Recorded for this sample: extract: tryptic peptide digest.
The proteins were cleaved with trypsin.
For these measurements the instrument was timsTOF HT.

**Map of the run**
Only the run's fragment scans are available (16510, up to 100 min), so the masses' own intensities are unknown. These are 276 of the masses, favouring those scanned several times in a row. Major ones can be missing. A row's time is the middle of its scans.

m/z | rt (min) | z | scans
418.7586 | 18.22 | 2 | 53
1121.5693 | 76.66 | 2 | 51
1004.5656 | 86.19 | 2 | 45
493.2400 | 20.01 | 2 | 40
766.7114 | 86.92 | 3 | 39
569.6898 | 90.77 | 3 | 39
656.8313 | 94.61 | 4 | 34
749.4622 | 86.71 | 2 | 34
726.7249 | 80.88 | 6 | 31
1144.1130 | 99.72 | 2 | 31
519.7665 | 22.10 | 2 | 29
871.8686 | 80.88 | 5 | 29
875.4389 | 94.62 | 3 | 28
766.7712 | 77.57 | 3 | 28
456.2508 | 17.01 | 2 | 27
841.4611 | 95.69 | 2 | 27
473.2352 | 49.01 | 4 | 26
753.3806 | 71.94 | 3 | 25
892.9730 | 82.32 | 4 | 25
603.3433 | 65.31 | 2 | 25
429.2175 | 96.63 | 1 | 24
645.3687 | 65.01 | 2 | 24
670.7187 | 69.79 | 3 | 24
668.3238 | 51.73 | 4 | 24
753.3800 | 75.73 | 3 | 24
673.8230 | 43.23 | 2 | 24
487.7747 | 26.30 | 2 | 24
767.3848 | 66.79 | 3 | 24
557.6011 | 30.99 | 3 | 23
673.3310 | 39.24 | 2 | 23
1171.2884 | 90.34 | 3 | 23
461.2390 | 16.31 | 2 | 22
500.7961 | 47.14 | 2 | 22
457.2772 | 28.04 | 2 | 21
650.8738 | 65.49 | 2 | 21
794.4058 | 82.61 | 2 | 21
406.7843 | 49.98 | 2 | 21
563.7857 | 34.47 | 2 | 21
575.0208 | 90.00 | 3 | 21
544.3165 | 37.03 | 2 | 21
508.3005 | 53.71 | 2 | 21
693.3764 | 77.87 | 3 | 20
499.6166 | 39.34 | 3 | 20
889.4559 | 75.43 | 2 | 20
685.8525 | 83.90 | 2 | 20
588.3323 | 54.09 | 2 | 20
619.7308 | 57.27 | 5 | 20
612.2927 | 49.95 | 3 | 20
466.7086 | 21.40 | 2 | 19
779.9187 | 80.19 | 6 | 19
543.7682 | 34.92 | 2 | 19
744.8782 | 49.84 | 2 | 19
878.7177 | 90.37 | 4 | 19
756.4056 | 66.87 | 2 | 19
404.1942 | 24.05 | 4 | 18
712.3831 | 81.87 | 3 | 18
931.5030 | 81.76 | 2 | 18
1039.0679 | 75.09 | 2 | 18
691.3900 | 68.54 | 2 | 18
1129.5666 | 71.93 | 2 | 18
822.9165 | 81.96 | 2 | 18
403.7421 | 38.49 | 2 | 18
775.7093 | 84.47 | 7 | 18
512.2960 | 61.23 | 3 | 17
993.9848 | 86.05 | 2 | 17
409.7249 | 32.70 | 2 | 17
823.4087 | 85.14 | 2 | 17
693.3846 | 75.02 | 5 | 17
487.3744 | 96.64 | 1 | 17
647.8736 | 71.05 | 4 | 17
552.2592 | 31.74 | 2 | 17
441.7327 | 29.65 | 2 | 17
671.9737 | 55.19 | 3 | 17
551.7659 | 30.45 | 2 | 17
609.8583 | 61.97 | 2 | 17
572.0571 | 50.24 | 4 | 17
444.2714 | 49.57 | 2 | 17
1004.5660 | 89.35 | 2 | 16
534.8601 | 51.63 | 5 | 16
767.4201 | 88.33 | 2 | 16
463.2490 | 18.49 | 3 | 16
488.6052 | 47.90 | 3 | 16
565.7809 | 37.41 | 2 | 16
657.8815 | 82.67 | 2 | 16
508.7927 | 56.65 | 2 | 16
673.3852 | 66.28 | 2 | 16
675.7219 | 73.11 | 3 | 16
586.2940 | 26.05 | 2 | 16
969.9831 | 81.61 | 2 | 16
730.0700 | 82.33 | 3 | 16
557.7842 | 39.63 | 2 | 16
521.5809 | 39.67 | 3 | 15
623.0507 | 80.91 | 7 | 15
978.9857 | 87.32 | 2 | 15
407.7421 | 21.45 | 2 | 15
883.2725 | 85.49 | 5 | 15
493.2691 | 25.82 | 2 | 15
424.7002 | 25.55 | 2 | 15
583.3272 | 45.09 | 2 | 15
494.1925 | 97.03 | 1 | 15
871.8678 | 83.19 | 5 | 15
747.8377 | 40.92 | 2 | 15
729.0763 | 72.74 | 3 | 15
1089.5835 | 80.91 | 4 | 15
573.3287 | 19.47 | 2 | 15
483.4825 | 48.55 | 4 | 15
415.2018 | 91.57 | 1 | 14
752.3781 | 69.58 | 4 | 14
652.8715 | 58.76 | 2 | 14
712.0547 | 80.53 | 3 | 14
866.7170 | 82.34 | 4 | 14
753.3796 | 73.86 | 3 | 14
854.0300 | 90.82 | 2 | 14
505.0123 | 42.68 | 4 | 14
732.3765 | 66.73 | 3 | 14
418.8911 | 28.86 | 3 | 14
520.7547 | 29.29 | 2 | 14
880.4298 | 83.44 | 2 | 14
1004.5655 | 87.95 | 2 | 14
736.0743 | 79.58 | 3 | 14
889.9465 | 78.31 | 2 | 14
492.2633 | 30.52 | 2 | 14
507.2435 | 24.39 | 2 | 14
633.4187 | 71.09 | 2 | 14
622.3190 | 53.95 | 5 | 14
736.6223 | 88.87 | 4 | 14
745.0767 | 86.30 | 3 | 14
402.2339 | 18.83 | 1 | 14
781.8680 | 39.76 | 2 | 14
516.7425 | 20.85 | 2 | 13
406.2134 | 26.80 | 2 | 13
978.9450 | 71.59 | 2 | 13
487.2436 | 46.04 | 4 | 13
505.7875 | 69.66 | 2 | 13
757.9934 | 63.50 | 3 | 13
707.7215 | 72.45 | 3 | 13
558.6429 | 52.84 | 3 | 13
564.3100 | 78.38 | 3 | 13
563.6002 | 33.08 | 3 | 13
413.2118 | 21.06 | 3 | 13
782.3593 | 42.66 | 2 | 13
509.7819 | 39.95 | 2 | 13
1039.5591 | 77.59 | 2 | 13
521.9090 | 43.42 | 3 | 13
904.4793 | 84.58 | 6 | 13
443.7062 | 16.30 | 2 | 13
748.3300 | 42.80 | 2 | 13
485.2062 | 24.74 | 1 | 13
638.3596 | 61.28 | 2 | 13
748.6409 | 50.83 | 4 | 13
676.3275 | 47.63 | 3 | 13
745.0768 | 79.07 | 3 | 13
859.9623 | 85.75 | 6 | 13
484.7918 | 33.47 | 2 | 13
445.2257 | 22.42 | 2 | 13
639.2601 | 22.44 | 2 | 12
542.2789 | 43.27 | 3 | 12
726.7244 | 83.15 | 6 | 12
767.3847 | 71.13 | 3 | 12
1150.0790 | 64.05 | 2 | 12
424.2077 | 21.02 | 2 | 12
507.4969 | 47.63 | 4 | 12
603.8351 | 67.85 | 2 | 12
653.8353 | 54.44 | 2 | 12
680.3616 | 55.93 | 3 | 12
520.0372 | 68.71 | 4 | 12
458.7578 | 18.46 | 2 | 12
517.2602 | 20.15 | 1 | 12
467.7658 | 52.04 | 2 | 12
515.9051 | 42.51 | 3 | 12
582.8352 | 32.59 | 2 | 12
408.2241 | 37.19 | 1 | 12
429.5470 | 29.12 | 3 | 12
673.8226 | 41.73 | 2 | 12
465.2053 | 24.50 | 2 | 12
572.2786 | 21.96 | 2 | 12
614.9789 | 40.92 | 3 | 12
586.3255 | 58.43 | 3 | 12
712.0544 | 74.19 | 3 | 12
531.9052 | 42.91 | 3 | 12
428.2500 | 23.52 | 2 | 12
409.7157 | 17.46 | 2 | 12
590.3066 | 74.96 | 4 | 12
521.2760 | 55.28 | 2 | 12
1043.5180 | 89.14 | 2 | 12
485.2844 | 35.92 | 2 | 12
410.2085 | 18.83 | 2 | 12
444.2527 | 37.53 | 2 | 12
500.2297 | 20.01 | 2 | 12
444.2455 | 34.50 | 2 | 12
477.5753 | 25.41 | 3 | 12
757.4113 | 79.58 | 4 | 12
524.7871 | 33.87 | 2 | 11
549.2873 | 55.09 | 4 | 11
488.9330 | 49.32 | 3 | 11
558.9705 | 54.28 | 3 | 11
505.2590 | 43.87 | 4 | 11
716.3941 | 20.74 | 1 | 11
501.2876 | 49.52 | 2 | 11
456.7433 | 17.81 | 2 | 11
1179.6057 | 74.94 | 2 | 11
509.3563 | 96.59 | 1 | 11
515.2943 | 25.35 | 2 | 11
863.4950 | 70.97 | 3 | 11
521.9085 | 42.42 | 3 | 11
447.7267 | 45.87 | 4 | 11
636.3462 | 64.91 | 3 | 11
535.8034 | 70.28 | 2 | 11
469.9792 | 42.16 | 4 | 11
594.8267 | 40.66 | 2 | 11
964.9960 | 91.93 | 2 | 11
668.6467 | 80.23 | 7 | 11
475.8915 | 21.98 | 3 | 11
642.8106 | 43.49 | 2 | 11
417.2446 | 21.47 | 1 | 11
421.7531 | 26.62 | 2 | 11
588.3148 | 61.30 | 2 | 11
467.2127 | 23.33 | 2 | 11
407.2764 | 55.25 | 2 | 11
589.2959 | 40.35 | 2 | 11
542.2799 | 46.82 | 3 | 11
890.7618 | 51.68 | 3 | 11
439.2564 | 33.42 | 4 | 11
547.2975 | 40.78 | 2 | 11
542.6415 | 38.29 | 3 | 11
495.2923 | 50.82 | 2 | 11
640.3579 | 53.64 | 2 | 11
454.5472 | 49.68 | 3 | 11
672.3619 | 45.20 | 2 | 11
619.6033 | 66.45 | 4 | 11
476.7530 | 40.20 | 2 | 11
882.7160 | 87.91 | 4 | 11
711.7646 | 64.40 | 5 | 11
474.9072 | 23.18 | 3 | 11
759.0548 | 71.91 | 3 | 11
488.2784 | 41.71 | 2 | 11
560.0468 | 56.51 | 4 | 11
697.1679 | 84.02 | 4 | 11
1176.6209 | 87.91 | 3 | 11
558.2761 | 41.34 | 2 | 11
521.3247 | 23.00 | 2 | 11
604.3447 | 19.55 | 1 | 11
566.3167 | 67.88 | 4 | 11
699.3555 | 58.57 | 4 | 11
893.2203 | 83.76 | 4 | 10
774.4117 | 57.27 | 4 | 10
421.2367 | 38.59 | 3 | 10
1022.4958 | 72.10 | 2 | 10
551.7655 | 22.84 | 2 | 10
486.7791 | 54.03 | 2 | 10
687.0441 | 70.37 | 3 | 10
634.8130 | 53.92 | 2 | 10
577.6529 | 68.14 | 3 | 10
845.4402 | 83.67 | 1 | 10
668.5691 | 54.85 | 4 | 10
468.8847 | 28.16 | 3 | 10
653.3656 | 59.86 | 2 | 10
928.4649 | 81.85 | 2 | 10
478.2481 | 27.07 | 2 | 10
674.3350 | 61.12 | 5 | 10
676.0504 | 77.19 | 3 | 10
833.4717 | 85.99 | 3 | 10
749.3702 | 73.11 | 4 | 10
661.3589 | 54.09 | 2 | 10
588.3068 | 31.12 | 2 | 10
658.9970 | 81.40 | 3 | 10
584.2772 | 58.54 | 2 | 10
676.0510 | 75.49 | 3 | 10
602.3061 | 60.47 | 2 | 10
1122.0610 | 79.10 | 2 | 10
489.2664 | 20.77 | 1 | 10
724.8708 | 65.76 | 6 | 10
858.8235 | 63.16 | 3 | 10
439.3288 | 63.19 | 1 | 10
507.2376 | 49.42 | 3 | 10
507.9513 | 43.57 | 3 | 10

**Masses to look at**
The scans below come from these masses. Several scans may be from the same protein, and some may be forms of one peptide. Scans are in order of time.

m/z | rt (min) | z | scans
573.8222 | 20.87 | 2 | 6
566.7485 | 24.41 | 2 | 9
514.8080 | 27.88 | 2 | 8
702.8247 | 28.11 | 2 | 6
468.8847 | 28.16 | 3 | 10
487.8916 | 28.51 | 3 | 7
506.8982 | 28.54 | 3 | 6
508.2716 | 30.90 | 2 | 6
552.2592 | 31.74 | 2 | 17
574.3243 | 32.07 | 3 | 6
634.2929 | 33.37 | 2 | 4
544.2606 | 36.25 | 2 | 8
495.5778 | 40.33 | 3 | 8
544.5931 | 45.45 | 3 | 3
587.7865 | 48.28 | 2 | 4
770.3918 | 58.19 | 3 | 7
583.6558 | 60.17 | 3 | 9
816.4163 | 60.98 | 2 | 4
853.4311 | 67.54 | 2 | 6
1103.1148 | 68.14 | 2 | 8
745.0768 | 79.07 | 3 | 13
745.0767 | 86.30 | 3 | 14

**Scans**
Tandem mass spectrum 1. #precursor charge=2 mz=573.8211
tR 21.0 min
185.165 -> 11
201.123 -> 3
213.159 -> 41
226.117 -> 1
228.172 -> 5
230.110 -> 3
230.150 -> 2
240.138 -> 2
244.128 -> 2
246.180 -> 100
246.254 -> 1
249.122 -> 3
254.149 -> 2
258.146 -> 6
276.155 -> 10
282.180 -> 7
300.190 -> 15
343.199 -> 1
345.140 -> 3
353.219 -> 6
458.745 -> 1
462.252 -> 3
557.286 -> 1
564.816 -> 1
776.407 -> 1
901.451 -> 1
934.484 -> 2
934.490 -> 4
Peak labels:
ion	m/z
y2 +VK	246.180
y4 +TN[+0.9840]	462.252
y7 +ADK	776.407
y9 +SA	934.484
b2 +VL	213.159
b3 +S	300.190
b6 +AAD	557.286
b7^2 +K	343.199
b9 +TN[+0.9840]	901.451
y2-H2O	228.172
y9-H2O^2	458.745
b3-H2O	282.180
b4-H2O	353.219
a2	185.165
parent-H2O^2	564.816
LS internal	201.123
KT internal	230.150
DK internal	244.128
SAAD internal	345.140
Assignment: VLSAADKTN[+0.9840]VK
Reliability: 0.98
Source protein: Hemoglobin subunit alpha-A (HBA2, C7EJZ1) (or a close relative)

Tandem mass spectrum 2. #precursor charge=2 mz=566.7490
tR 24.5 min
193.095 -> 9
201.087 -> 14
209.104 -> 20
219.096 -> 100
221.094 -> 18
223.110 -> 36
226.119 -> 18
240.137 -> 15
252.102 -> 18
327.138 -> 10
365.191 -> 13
Peak labels:
ion	m/z
y2 +AE	219.096
b4	365.191
y2-H2O	201.087
YG-CO internal	193.095
HA internal	209.104
YG internal	221.094
Assignment: IGGHAEEYGAE
Reliability: 0.60
Source protein: Hemoglobin subunit alpha-A (HBA2, C7EJZ1) (or a close relative), if the peptide is right

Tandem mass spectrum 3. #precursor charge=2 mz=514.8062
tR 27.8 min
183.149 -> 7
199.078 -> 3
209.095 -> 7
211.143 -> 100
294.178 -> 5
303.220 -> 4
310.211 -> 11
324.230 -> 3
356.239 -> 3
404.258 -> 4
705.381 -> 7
Peak labels:
ion	m/z
y3 +TKR	404.258
y6 +VSD	705.381
b2 +IP	211.143
b3 +L	324.230
a2	183.149
PLV internal	310.211
Assignment: IPLVSDTKR
Reliability: 0.85
Source protein: Peroxiredoxin-1 (PRDX1, P0CB50, Gallus gallus)

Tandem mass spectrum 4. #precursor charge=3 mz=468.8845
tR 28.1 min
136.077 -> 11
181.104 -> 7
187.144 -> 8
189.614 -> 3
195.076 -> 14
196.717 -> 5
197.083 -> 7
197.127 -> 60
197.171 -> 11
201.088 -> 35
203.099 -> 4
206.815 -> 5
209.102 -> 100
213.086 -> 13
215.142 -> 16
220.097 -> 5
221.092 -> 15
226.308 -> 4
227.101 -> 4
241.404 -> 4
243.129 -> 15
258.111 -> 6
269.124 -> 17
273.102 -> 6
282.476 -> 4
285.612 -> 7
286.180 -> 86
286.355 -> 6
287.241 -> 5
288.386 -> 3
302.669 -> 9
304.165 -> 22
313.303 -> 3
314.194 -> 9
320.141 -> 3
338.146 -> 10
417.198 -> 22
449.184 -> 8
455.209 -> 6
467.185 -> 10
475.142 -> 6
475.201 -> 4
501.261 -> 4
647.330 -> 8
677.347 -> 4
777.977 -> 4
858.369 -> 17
Peak labels:
ion	m/z
y2 +ER	304.165
y5 +ETL	647.330
b2 +HA	209.102
b3 +E	338.146
b4 +E	467.185
y4-NH3	501.261
b3-H2O	320.141
b4-H2O	449.184
imm. Y	136.077
Assignment: HAEEYGAETLER
Reliability: 0.35
Source protein: Hemoglobin subunit alpha-A (HBA2, C7EJZ1) (or a close relative), if the peptide is right

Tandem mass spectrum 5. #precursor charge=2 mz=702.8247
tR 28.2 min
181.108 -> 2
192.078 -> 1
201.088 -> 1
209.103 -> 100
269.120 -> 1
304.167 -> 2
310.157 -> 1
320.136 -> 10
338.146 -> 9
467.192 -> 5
Peak labels:
ion	m/z
y2 +ER	304.167
b2 +HA	209.103
b3 +E	338.146
b4 +E	467.192
b3-H2O	320.136
a2	181.108
a3	310.157
AE internal	201.088
Assignment: HAEEYGAETLER
Reliability: 0.65
Source protein: Hemoglobin subunit alpha-A (HBA2, C7EJZ1) (or a close relative), if the peptide is right

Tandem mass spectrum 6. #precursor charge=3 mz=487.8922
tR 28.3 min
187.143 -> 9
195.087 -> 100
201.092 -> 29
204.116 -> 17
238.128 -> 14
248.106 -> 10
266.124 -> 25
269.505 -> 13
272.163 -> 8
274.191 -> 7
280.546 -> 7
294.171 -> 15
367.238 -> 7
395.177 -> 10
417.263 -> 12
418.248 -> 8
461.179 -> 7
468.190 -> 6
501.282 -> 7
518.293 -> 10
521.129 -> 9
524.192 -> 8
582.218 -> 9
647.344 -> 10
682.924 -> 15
Peak labels:
ion	m/z
y4	518.293
y5 +E	647.344
b2 +GH	195.087
b3 +A	266.124
a3	238.128
Assignment: GHAEEYGAETLER
Reliability: 0.75
Source protein: Hemoglobin subunit alpha-A (HBA2, C7EJZ1) (or a close relative), if the peptide is right

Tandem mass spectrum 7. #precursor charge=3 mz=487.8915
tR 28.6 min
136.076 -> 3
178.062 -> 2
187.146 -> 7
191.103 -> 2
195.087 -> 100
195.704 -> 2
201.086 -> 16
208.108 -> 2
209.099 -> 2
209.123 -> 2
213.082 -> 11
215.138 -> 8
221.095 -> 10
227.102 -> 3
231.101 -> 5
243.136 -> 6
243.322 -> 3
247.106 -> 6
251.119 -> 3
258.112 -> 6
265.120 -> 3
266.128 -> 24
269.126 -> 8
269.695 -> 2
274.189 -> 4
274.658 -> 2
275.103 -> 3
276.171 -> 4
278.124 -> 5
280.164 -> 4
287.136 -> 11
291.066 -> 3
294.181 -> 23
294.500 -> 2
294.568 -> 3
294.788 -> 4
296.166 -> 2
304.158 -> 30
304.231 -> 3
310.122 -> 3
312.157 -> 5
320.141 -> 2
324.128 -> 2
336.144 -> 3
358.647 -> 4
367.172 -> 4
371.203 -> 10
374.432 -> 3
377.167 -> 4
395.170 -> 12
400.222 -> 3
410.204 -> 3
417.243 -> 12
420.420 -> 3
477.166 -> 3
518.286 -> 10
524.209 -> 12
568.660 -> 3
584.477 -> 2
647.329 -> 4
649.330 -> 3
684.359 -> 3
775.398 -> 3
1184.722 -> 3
Peak labels:
ion	m/z
y2 +ER	304.158
y3 +L	417.243
y3^2	209.123
y4 +T	518.286
y5 +E	647.329
y7 +GA	775.398
b2 +GH	195.087
b3 +A	266.128
b4 +E	395.170
b5 +E	524.209
y2-NH3	287.136
y3-NH3	400.222
a4	367.172
AE internal	201.086
TL internal	215.138
imm. Y	136.076
Assignment: GHAEEYGAETLER
Reliability: 0.99
Source protein: Hemoglobin subunit alpha-A (HBA2, C7EJZ1) (or a close relative)

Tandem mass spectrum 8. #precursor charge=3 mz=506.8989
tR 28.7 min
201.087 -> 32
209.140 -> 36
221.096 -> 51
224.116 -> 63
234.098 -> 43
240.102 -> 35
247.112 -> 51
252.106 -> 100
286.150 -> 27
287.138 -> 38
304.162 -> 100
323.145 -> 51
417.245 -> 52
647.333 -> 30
Against scan 7, this peptide measures about 57.02 Da heavier. Shared peaks include that scan's y2, y3 and y5. Shifted by that mass: that scan's b2 to 252.106 (b3 here), b3 to 323.145 (b4 here).
Peak labels:
ion	m/z
y2 +ER	304.162
y3 +L	417.245
y5 +ET	647.333
b3 +GGH	252.106
b4 +A	323.145
y2-H2O	286.150
y2-NH3	287.138
b3-H2O	234.098
a3	224.116
AE internal	201.087
Assignment: GGHAEEYGAETLER
Reliability: 0.85
Source protein: Hemoglobin subunit alpha-A (HBA2, C7EJZ1) (or a close relative)

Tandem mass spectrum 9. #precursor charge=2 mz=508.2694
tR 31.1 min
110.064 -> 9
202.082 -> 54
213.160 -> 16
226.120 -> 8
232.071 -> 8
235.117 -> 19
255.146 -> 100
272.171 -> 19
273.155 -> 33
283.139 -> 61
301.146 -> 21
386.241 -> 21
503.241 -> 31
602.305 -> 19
Peak labels:
ion	m/z
y2 +PR	272.171
y4 +AC[+57.0215]	503.241
y5 +V	602.305
b3 +GGS	202.082
b4 +V	301.146
y2-NH3	255.146
b4-H2O	283.139
a4	273.155
VL internal	213.160
Assignment: GGSVLVAC[+57.0215]PR
Reliability: 0.99
Source protein: Kazal-like domain-containing protein (A0A8B9EJX1)

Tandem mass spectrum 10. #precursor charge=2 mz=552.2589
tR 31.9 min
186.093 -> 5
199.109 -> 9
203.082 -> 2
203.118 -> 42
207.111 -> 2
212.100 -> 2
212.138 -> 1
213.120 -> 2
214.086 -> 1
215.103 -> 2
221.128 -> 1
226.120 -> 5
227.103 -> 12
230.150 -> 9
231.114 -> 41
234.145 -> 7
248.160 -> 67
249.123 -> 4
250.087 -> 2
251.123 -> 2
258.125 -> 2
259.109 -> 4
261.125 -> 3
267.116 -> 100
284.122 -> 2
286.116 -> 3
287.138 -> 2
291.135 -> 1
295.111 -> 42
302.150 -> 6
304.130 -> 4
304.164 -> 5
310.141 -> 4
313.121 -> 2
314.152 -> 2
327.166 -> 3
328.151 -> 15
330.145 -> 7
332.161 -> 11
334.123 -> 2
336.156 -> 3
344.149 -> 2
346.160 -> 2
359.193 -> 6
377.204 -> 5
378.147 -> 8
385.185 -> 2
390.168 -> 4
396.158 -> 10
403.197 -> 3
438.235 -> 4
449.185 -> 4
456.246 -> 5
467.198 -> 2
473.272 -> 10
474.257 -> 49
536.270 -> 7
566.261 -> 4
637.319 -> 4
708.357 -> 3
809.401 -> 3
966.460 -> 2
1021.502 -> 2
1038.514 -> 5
Peak labels:
ion	m/z
y2 +TK	248.160
y3 +Q[+0.9840]	377.204
y4 +P	474.257
y5 +Y	637.319
y6 +A	708.357
y7 +T	809.401
b2 +M[+15.9949]F	295.111
b3 +T	396.158
b4 +A	467.198
y2-H2O	230.150
y3-H2O	359.193
y4-H2O	456.246
b2-CH4SO	231.114
b3-CH4SO	332.161
b3-H2O	378.147
b4-CH4SO	403.197
b4-H2O	449.185
b5-CH4SO	566.261
a2	267.116
PQ[+0.9840]-CO internal	199.109
FT-CO internal	221.128
PQ[+0.9840] internal	227.103
FT internal	249.123
YP internal	261.125
PQ[+0.9840]T-H2O internal	310.141
PQ[+0.9840]T internal	328.151
TAY internal	336.156
YPQ[+0.9840] internal	390.168
Assignment: M[+15.9949]FTAYPQ[+0.9840]TK
Reliability: 0.99
Source protein: Hemoglobin subunit alpha-A (HBA2, C7EJZ1) (or a close relative)

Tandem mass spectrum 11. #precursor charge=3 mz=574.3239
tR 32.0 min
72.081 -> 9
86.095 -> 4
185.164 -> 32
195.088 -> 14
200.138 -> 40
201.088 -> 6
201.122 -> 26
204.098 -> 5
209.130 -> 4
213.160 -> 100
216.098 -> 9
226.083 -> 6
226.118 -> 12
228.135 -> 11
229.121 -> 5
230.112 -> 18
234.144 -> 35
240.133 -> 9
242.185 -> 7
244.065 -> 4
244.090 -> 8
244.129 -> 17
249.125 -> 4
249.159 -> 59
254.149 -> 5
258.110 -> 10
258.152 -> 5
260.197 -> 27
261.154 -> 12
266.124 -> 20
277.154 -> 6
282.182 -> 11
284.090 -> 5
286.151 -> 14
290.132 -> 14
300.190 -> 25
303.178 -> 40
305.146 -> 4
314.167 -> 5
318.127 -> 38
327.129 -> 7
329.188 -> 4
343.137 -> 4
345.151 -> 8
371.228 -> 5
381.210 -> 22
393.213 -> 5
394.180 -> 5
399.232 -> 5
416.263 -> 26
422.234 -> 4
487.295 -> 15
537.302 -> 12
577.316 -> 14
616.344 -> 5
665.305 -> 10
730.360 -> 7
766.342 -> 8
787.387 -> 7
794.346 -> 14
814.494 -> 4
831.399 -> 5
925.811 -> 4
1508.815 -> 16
Peak labels:
ion	m/z
y2 +SK	234.144
y3 +F	381.210
y5 +GV	537.302
y14	1508.815
b2 +VL	213.160
b3 +S	300.190
b4 +A	371.228
b8^2	422.234
b3-H2O	282.182
a2	185.164
SAA internal	230.112
NVKG internal	399.232
imm. V	72.081
imm. L/I	86.095
Assignment: VLSAADK[+57.0215]TNVKGVFSK
Reliability: 0.15
Not ruled out: VLSAAD[+57.0215]KTNVKGVFSK [0.15]; VLSAADKTNVK[+57.0215]GVFSK [0.10]
Source protein: Hemoglobin subunit alpha-A (HBA2, C7EJZ1) (or a close relative), if the peptide is right

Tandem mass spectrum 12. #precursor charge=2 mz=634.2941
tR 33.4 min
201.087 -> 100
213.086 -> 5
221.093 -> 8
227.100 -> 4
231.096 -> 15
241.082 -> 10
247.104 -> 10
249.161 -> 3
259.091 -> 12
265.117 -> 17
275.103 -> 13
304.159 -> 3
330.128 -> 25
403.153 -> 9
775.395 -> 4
Relative to scan 7, this peptide measures about 194.08 Da lighter. The peaks in common include scan 7's y2 and y7. Moved by the same mass: that scan's b4 to 201.087 (b2 here), b5 to 330.128 (b3 here).
Peak labels:
ion	m/z
y2 +ER	304.159
y7	775.395
b2 +AE	201.087
b3 +E	330.128
ET-H2O internal	213.086
YG internal	221.093
ET internal	231.096
EE-H2O internal	241.082
EE internal	259.091
Assignment: AEEYGAETLER
Reliability: 0.70
Source protein: Hemoglobin subunit alpha-A (HBA2, C7EJZ1) (or a close relative), if the peptide is right

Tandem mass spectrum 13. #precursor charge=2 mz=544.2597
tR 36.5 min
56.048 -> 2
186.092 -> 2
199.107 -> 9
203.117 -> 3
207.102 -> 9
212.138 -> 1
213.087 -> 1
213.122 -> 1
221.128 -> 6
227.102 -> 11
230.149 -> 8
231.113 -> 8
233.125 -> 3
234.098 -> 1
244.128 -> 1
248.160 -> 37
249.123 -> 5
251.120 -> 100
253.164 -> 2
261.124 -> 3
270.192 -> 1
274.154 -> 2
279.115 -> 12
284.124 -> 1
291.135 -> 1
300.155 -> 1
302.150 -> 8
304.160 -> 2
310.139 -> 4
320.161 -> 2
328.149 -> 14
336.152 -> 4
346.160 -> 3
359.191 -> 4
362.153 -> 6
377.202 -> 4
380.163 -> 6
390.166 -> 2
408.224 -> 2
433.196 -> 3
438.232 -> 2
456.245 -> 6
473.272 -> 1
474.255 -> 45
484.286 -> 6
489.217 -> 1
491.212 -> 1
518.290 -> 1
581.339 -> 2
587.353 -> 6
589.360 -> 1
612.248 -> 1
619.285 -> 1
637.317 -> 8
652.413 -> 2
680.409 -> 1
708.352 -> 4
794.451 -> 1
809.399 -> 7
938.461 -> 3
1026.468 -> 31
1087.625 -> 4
Relative to scan 10, this peptide measures about 16.00 Da lighter. The peaks in common include scan 10's y2, y3, y4, y5, y6 and y7. Moved by the same mass: scan 10's b2 to 279.115, b3 to 380.163.
Peak labels:
ion	m/z
y2 +TK	248.160
y3 +Q[+0.9840]	377.202
y4 +P	474.255
y5 +Y	637.317
y6 +A	708.352
y7 +T	809.399
b2 +MF	279.115
b3 +T	380.163
y2-H2O	230.149
y3-H2O	359.191
y4-H2O	456.245
y8-H2O	938.461
b3-H2O	362.153
a2	251.120
PQ[+0.9840]-CO internal	199.107
FT-CO internal	221.128
PQ[+0.9840] internal	227.102
FT-H2O internal	231.113
FT internal	249.123
YP internal	261.124
FTA-H2O internal	302.150
PQ[+0.9840]T-H2O internal	310.139
FTA internal	320.161
PQ[+0.9840]T internal	328.149
TAY internal	336.152
YPQ[+0.9840] internal	390.166
YPQ[+0.9840]T internal	491.212
Assignment: MFTAYPQ[+0.9840]TK
Reliability: 0.99
Source protein: Hemoglobin subunit alpha-A (HBA2, C7EJZ1) (or a close relative)

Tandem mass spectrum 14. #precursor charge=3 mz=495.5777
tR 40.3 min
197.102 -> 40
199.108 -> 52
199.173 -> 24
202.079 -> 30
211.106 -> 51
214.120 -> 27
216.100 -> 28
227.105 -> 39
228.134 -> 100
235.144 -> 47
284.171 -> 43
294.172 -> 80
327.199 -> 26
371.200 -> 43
Peak labels:
ion	m/z
y2 +HK	284.171
y3 +S	371.200
b2 +IN	228.134
b3 +V	327.199
b2-NH3	211.106
NV internal	214.120
Assignment: INVYFNEAYSHK
Reliability: 0.65
Source protein: Tubulin beta chain (TUBB1, A0A8B9ECY9), if the peptide is right

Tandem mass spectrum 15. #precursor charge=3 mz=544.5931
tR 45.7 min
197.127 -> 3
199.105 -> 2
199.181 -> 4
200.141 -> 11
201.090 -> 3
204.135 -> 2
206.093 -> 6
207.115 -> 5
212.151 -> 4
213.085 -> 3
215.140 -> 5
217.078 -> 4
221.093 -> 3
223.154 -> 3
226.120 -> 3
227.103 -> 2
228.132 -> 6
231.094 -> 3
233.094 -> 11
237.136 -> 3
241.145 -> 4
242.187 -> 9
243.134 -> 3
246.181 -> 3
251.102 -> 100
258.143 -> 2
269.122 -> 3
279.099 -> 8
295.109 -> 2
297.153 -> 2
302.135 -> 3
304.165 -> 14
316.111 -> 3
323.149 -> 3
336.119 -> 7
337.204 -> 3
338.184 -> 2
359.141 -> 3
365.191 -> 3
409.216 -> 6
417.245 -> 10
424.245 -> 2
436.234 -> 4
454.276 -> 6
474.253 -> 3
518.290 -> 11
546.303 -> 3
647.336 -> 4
Against scan 8, this peptide measures about 113.08 Da heavier. The peaks in common include scan 8's y2, y3 and y5. Shifted by that mass: that scan's b3 to 365.191 (b4 here), b4 to 436.234 (b5 here).
Peak labels:
ion	m/z
y2 +ER	304.165
y3 +L	417.245
y4 +T	518.290
y5 +E	647.336
b3 +IGG	228.132
b4 +H	365.191
b5 +A	436.234
a3	200.141
AET internal	302.135
Assignment: IGGHAEEYGAETLER
Reliability: 0.99
Source protein: Hemoglobin subunit alpha-A (HBA2, C7EJZ1) (or a close relative)

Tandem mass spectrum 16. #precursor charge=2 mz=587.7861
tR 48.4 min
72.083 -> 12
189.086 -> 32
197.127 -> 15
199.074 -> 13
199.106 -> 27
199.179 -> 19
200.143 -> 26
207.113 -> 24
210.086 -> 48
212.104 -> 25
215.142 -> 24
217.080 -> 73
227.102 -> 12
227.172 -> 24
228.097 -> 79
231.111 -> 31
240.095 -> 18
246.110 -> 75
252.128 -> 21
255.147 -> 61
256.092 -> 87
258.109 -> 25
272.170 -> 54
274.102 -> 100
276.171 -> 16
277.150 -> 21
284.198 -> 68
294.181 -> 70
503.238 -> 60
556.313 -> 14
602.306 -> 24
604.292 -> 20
Peak labels:
ion	m/z
y2 +PR	272.170
y4 +AC[+57.0215]	503.238
y5 +V	602.306
b3 +DGT	274.102
y2-NH3	255.147
b3-H2O	256.092
a3	246.110
imm. V	72.083
Assignment: DGTLWVAC[+57.0215]PR
Reliability: 0.70
Source protein: Kazal-like domain-containing protein (A0A8B9EJX1), if the peptide is right

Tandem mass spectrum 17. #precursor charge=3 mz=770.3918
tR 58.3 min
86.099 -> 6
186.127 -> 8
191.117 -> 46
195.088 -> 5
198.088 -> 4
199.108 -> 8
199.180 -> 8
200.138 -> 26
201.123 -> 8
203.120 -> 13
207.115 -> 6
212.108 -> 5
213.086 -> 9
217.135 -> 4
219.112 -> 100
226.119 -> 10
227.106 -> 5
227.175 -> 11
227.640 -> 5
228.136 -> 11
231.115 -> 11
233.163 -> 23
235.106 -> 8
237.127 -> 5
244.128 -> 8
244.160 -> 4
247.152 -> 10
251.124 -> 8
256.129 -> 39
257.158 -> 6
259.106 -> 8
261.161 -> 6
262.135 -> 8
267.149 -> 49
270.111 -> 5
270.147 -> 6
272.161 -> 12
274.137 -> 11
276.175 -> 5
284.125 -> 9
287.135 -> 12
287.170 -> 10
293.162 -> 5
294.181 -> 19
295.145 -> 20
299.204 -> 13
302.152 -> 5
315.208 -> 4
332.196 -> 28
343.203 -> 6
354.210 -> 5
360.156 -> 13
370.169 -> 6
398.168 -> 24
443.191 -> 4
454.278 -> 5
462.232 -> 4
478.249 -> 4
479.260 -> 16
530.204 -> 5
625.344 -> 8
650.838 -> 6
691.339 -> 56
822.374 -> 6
Peak labels:
ion	m/z
y2 +FK	294.181
y4 +GQ	479.260
y6 +PD	691.339
y7 +M	822.374
b2 +AF	219.112
b3 +I	332.196
b7^2	343.203
y4-NH3	462.232
b13-NH3^2	650.838
a2	191.117
ATA-H2O internal	226.119
ATA internal	244.128
TAT-H2O internal	256.129
TAV internal	272.161
TAT internal	274.137
APD internal	284.125
AVM internal	302.152
GKPA internal	354.210
PDF internal	360.156
PDGQ internal	398.168
Assignment: AFIGKPAPDFTATAVMPDGQFK
Reliability: 0.90
Source protein: Peroxiredoxin-1 (PRDX1, P0CB50, Gallus gallus)

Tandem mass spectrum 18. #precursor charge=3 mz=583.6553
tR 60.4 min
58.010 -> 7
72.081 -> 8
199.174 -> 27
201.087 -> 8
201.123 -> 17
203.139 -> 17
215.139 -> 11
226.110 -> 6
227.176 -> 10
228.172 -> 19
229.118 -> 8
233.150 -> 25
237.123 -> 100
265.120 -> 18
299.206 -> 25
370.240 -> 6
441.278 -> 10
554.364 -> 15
Peak labels:
ion	m/z
y2 +IA	203.139
b2 +KV	228.172
b3 +A	299.206
b4 +A	370.240
b5 +A	441.278
b6 +L	554.364
imm. V	72.081
Assignment: KVAAALVEAVNHIDDIA
Reliability: 0.90
Source protein: Hemoglobin subunit alpha-A (HBA2, C7EJZ1) (or a close relative)

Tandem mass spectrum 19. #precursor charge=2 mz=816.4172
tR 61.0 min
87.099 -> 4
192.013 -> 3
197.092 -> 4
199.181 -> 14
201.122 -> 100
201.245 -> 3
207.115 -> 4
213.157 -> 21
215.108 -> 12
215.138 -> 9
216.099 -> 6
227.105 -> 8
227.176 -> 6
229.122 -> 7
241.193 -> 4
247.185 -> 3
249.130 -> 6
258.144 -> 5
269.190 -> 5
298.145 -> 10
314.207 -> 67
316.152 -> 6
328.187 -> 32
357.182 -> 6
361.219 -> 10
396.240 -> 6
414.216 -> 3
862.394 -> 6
Peak labels: no ion series assigned
Assignment: none found

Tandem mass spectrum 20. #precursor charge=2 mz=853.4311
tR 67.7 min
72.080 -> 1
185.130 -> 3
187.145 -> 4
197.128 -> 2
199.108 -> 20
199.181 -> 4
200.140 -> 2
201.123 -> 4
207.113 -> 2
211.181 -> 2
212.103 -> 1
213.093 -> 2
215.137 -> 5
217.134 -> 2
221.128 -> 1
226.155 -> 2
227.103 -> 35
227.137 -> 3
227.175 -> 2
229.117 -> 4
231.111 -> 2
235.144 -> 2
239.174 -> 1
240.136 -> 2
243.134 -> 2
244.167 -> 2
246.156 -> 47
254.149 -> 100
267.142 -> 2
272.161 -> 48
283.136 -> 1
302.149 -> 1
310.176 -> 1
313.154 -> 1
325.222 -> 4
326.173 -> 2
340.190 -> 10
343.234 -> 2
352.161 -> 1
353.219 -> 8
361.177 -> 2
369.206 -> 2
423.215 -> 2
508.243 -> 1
Peak labels: no ion series assigned
Assignment: unassigned

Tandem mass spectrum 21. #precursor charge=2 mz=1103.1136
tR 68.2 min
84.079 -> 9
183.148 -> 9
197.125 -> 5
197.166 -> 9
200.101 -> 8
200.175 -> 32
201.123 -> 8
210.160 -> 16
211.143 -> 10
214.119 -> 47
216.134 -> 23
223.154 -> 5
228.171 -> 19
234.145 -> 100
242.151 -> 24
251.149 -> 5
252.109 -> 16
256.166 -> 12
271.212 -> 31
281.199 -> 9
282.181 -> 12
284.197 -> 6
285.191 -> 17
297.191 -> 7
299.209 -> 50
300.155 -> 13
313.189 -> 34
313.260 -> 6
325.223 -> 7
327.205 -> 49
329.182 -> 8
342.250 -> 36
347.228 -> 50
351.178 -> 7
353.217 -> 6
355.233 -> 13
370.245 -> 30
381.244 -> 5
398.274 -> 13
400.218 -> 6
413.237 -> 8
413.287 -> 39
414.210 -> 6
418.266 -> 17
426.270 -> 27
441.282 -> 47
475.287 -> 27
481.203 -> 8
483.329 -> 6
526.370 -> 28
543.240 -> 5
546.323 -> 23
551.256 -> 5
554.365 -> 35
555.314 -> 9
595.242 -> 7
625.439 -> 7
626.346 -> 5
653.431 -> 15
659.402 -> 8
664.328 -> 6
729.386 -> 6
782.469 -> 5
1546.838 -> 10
Relative to scan 18, the neutral mass is about 456.27 Da heavier. Shared peaks include scan 18's b2, b3, b4, b5 and b6. Shifted by that mass: scan 18's y2 to 659.402 (y7 here).
Peak labels:
ion	m/z
y2 +SK	234.145
y3 +L	347.228
y4 +A	418.266
y5 +G	475.287
y6 +A	546.323
y7 +I	659.402
b2 +KV	228.171
b3 +A	299.209
b4 +A	370.245
b5 +A	441.282
b6 +L	554.365
b7 +V	653.431
b8 +E	782.469
b15	1546.838
y2-H2O	216.134
b2-H2O	210.160
b2-NH3	211.143
b3-H2O	281.199
b3-NH3	282.181
b4-NH3	353.217
a2	200.175
a3	271.212
a4	342.250
a5	413.287
a6	526.370
a7	625.439
AGA internal	200.101
LS internal	201.123
VN internal	214.119
HI-CO internal	223.154
VAA internal	242.151
HI internal	251.149
NH internal	252.109
AAL internal	256.166
ALV internal	284.197
VEA internal	300.155
VAAA internal	313.189
AAAL internal	327.205
GALS internal	329.182
VNH internal	351.178
AALV internal	355.233
ALVE internal	413.237
HIDD internal	481.203
imm. K-NH3	84.079
Assignment: KVAAALVEAVNHIDDIAGALSK
Reliability: 0.99
Source protein: Hemoglobin subunit alpha-A (HBA2, C7EJZ1) (or a close relative)

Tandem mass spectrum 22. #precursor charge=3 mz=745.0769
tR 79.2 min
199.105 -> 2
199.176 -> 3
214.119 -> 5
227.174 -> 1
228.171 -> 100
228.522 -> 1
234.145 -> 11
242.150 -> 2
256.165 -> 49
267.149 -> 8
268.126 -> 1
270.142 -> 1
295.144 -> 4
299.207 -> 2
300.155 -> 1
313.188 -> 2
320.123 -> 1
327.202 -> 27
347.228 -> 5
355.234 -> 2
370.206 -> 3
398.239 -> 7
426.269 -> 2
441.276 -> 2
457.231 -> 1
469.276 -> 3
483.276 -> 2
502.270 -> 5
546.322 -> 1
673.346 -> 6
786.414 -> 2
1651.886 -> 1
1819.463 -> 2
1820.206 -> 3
Peak labels:
ion	m/z
y2 +SK	234.145
y3 +L	347.228
y6 +AGA	546.322
b2 +K[+27.9949]V	256.165
b3 +A	327.202
b4 +A	398.239
b5 +A	469.276
a2	228.171
a3	299.207
VN internal	214.119
VAA internal	242.150
VEA internal	300.155
VAAA internal	313.188
AALV internal	355.234
IDDI internal	457.231
Assignment: K[+27.9949]VAAALVEAVNHIDDIAGALSK
Reliability: 0.35
Source protein: Hemoglobin subunit alpha-A (HBA2, C7EJZ1) (or a close relative), if the peptide is right

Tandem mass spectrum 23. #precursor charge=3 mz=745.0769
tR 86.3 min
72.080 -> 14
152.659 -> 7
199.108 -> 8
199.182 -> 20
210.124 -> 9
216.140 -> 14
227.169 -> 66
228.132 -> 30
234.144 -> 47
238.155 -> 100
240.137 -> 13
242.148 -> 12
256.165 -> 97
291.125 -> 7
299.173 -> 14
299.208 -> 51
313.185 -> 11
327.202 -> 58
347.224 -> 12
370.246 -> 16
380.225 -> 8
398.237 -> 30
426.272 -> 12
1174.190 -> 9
Peak labels:
ion	m/z
y2 +SK	234.144
y3 +L	347.224
b2 +[+27.9949]-KV	256.165
b3 +A	327.202
b4 +A	398.237
b2-H2O	238.155
b4-H2O	380.225
a3	299.208
a4	370.246
VAA internal	242.148
VAAA internal	313.185
imm. V	72.080
Assignment: [+27.9949]-KVAAALVEAVNHIDDIAGALSK
Reliability: 0.20
Not ruled out: K[+27.9949]VAAALVEAVNHIDDIAGALSK [0.20]
Source protein: Hemoglobin subunit alpha-A (HBA2, C7EJZ1) (or a close relative), if the peptide is right

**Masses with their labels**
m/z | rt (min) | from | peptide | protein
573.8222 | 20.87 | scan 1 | VLSAADKTN[+0.9840]VK | HBA2 (or a close relative)
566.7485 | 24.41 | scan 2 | IGGHAEEYGAE (uncertain) | HBA2 (or a close relative), if the peptide is right
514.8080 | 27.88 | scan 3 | IPLVSDTKR | PRDX1
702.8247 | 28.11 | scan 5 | HAEEYGAETLER (uncertain) | HBA2 (or a close relative), if the peptide is right
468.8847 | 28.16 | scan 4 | HAEEYGAETLER (only a guess) | HBA2 (or a close relative), if the peptide is right
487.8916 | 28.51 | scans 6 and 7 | GHAEEYGAETLER | HBA2 (or a close relative)
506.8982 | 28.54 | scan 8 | GGHAEEYGAETLER | HBA2 (or a close relative)
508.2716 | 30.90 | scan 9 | GGSVLVAC[+57.0215]PR | Kazal-like domain-containing protein (A0A8B9EJX1)
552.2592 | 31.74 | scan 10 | M[+15.9949]FTAYPQ[+0.9840]TK | HBA2 (or a close relative)
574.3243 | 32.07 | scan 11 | VLSAADK[+57.0215]TNVKGVFSK (only a guess) | HBA2 (or a close relative), if the peptide is right
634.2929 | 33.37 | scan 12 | AEEYGAETLER (uncertain) | HBA2 (or a close relative), if the peptide is right
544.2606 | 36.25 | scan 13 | MFTAYPQ[+0.9840]TK | HBA2 (or a close relative)
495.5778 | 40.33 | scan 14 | INVYFNEAYSHK (uncertain) | TUBB1, if the peptide is right
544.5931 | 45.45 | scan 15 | IGGHAEEYGAETLER | HBA2 (or a close relative)
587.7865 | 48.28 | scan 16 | DGTLWVAC[+57.0215]PR (uncertain) | Kazal-like domain-containing protein (A0A8B9EJX1), if the peptide is right
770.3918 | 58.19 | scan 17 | AFIGKPAPDFTATAVMPDGQFK | PRDX1
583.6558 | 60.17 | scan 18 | KVAAALVEAVNHIDDIA | HBA2 (or a close relative)
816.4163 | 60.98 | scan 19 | unknown | -
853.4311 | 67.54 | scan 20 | unknown | -
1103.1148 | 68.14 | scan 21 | KVAAALVEAVNHIDDIAGALSK | HBA2 (or a close relative)
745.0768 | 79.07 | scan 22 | K[+27.9949]VAAALVEAVNHIDDIAGALSK (only a guess) | HBA2 (or a close relative), if the peptide is right
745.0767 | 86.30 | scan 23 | [+27.9949]-KVAAALVEAVNHIDDIAGALSK (only a guess) | HBA2 (or a close relative), if the peptide is right

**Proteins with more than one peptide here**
- Scans 1, 7, 8, 10, 13, 15, 18 and 21: 7 peptides of Hemoglobin subunit alpha-A (HBA2, C7EJZ1). These scans cover residues 2-12, 18-41 and 62-83 of its 142 residues. Scans 2, 4, 5, 6, 11, 12, 22 and 23 may belong here too.
- Scans 3 and 17: 2 peptides of Peroxiredoxin-1 (PRDX1, P0CB50, Gallus gallus). These scans cover residues 6-27 and 102-110 of its 199 residues.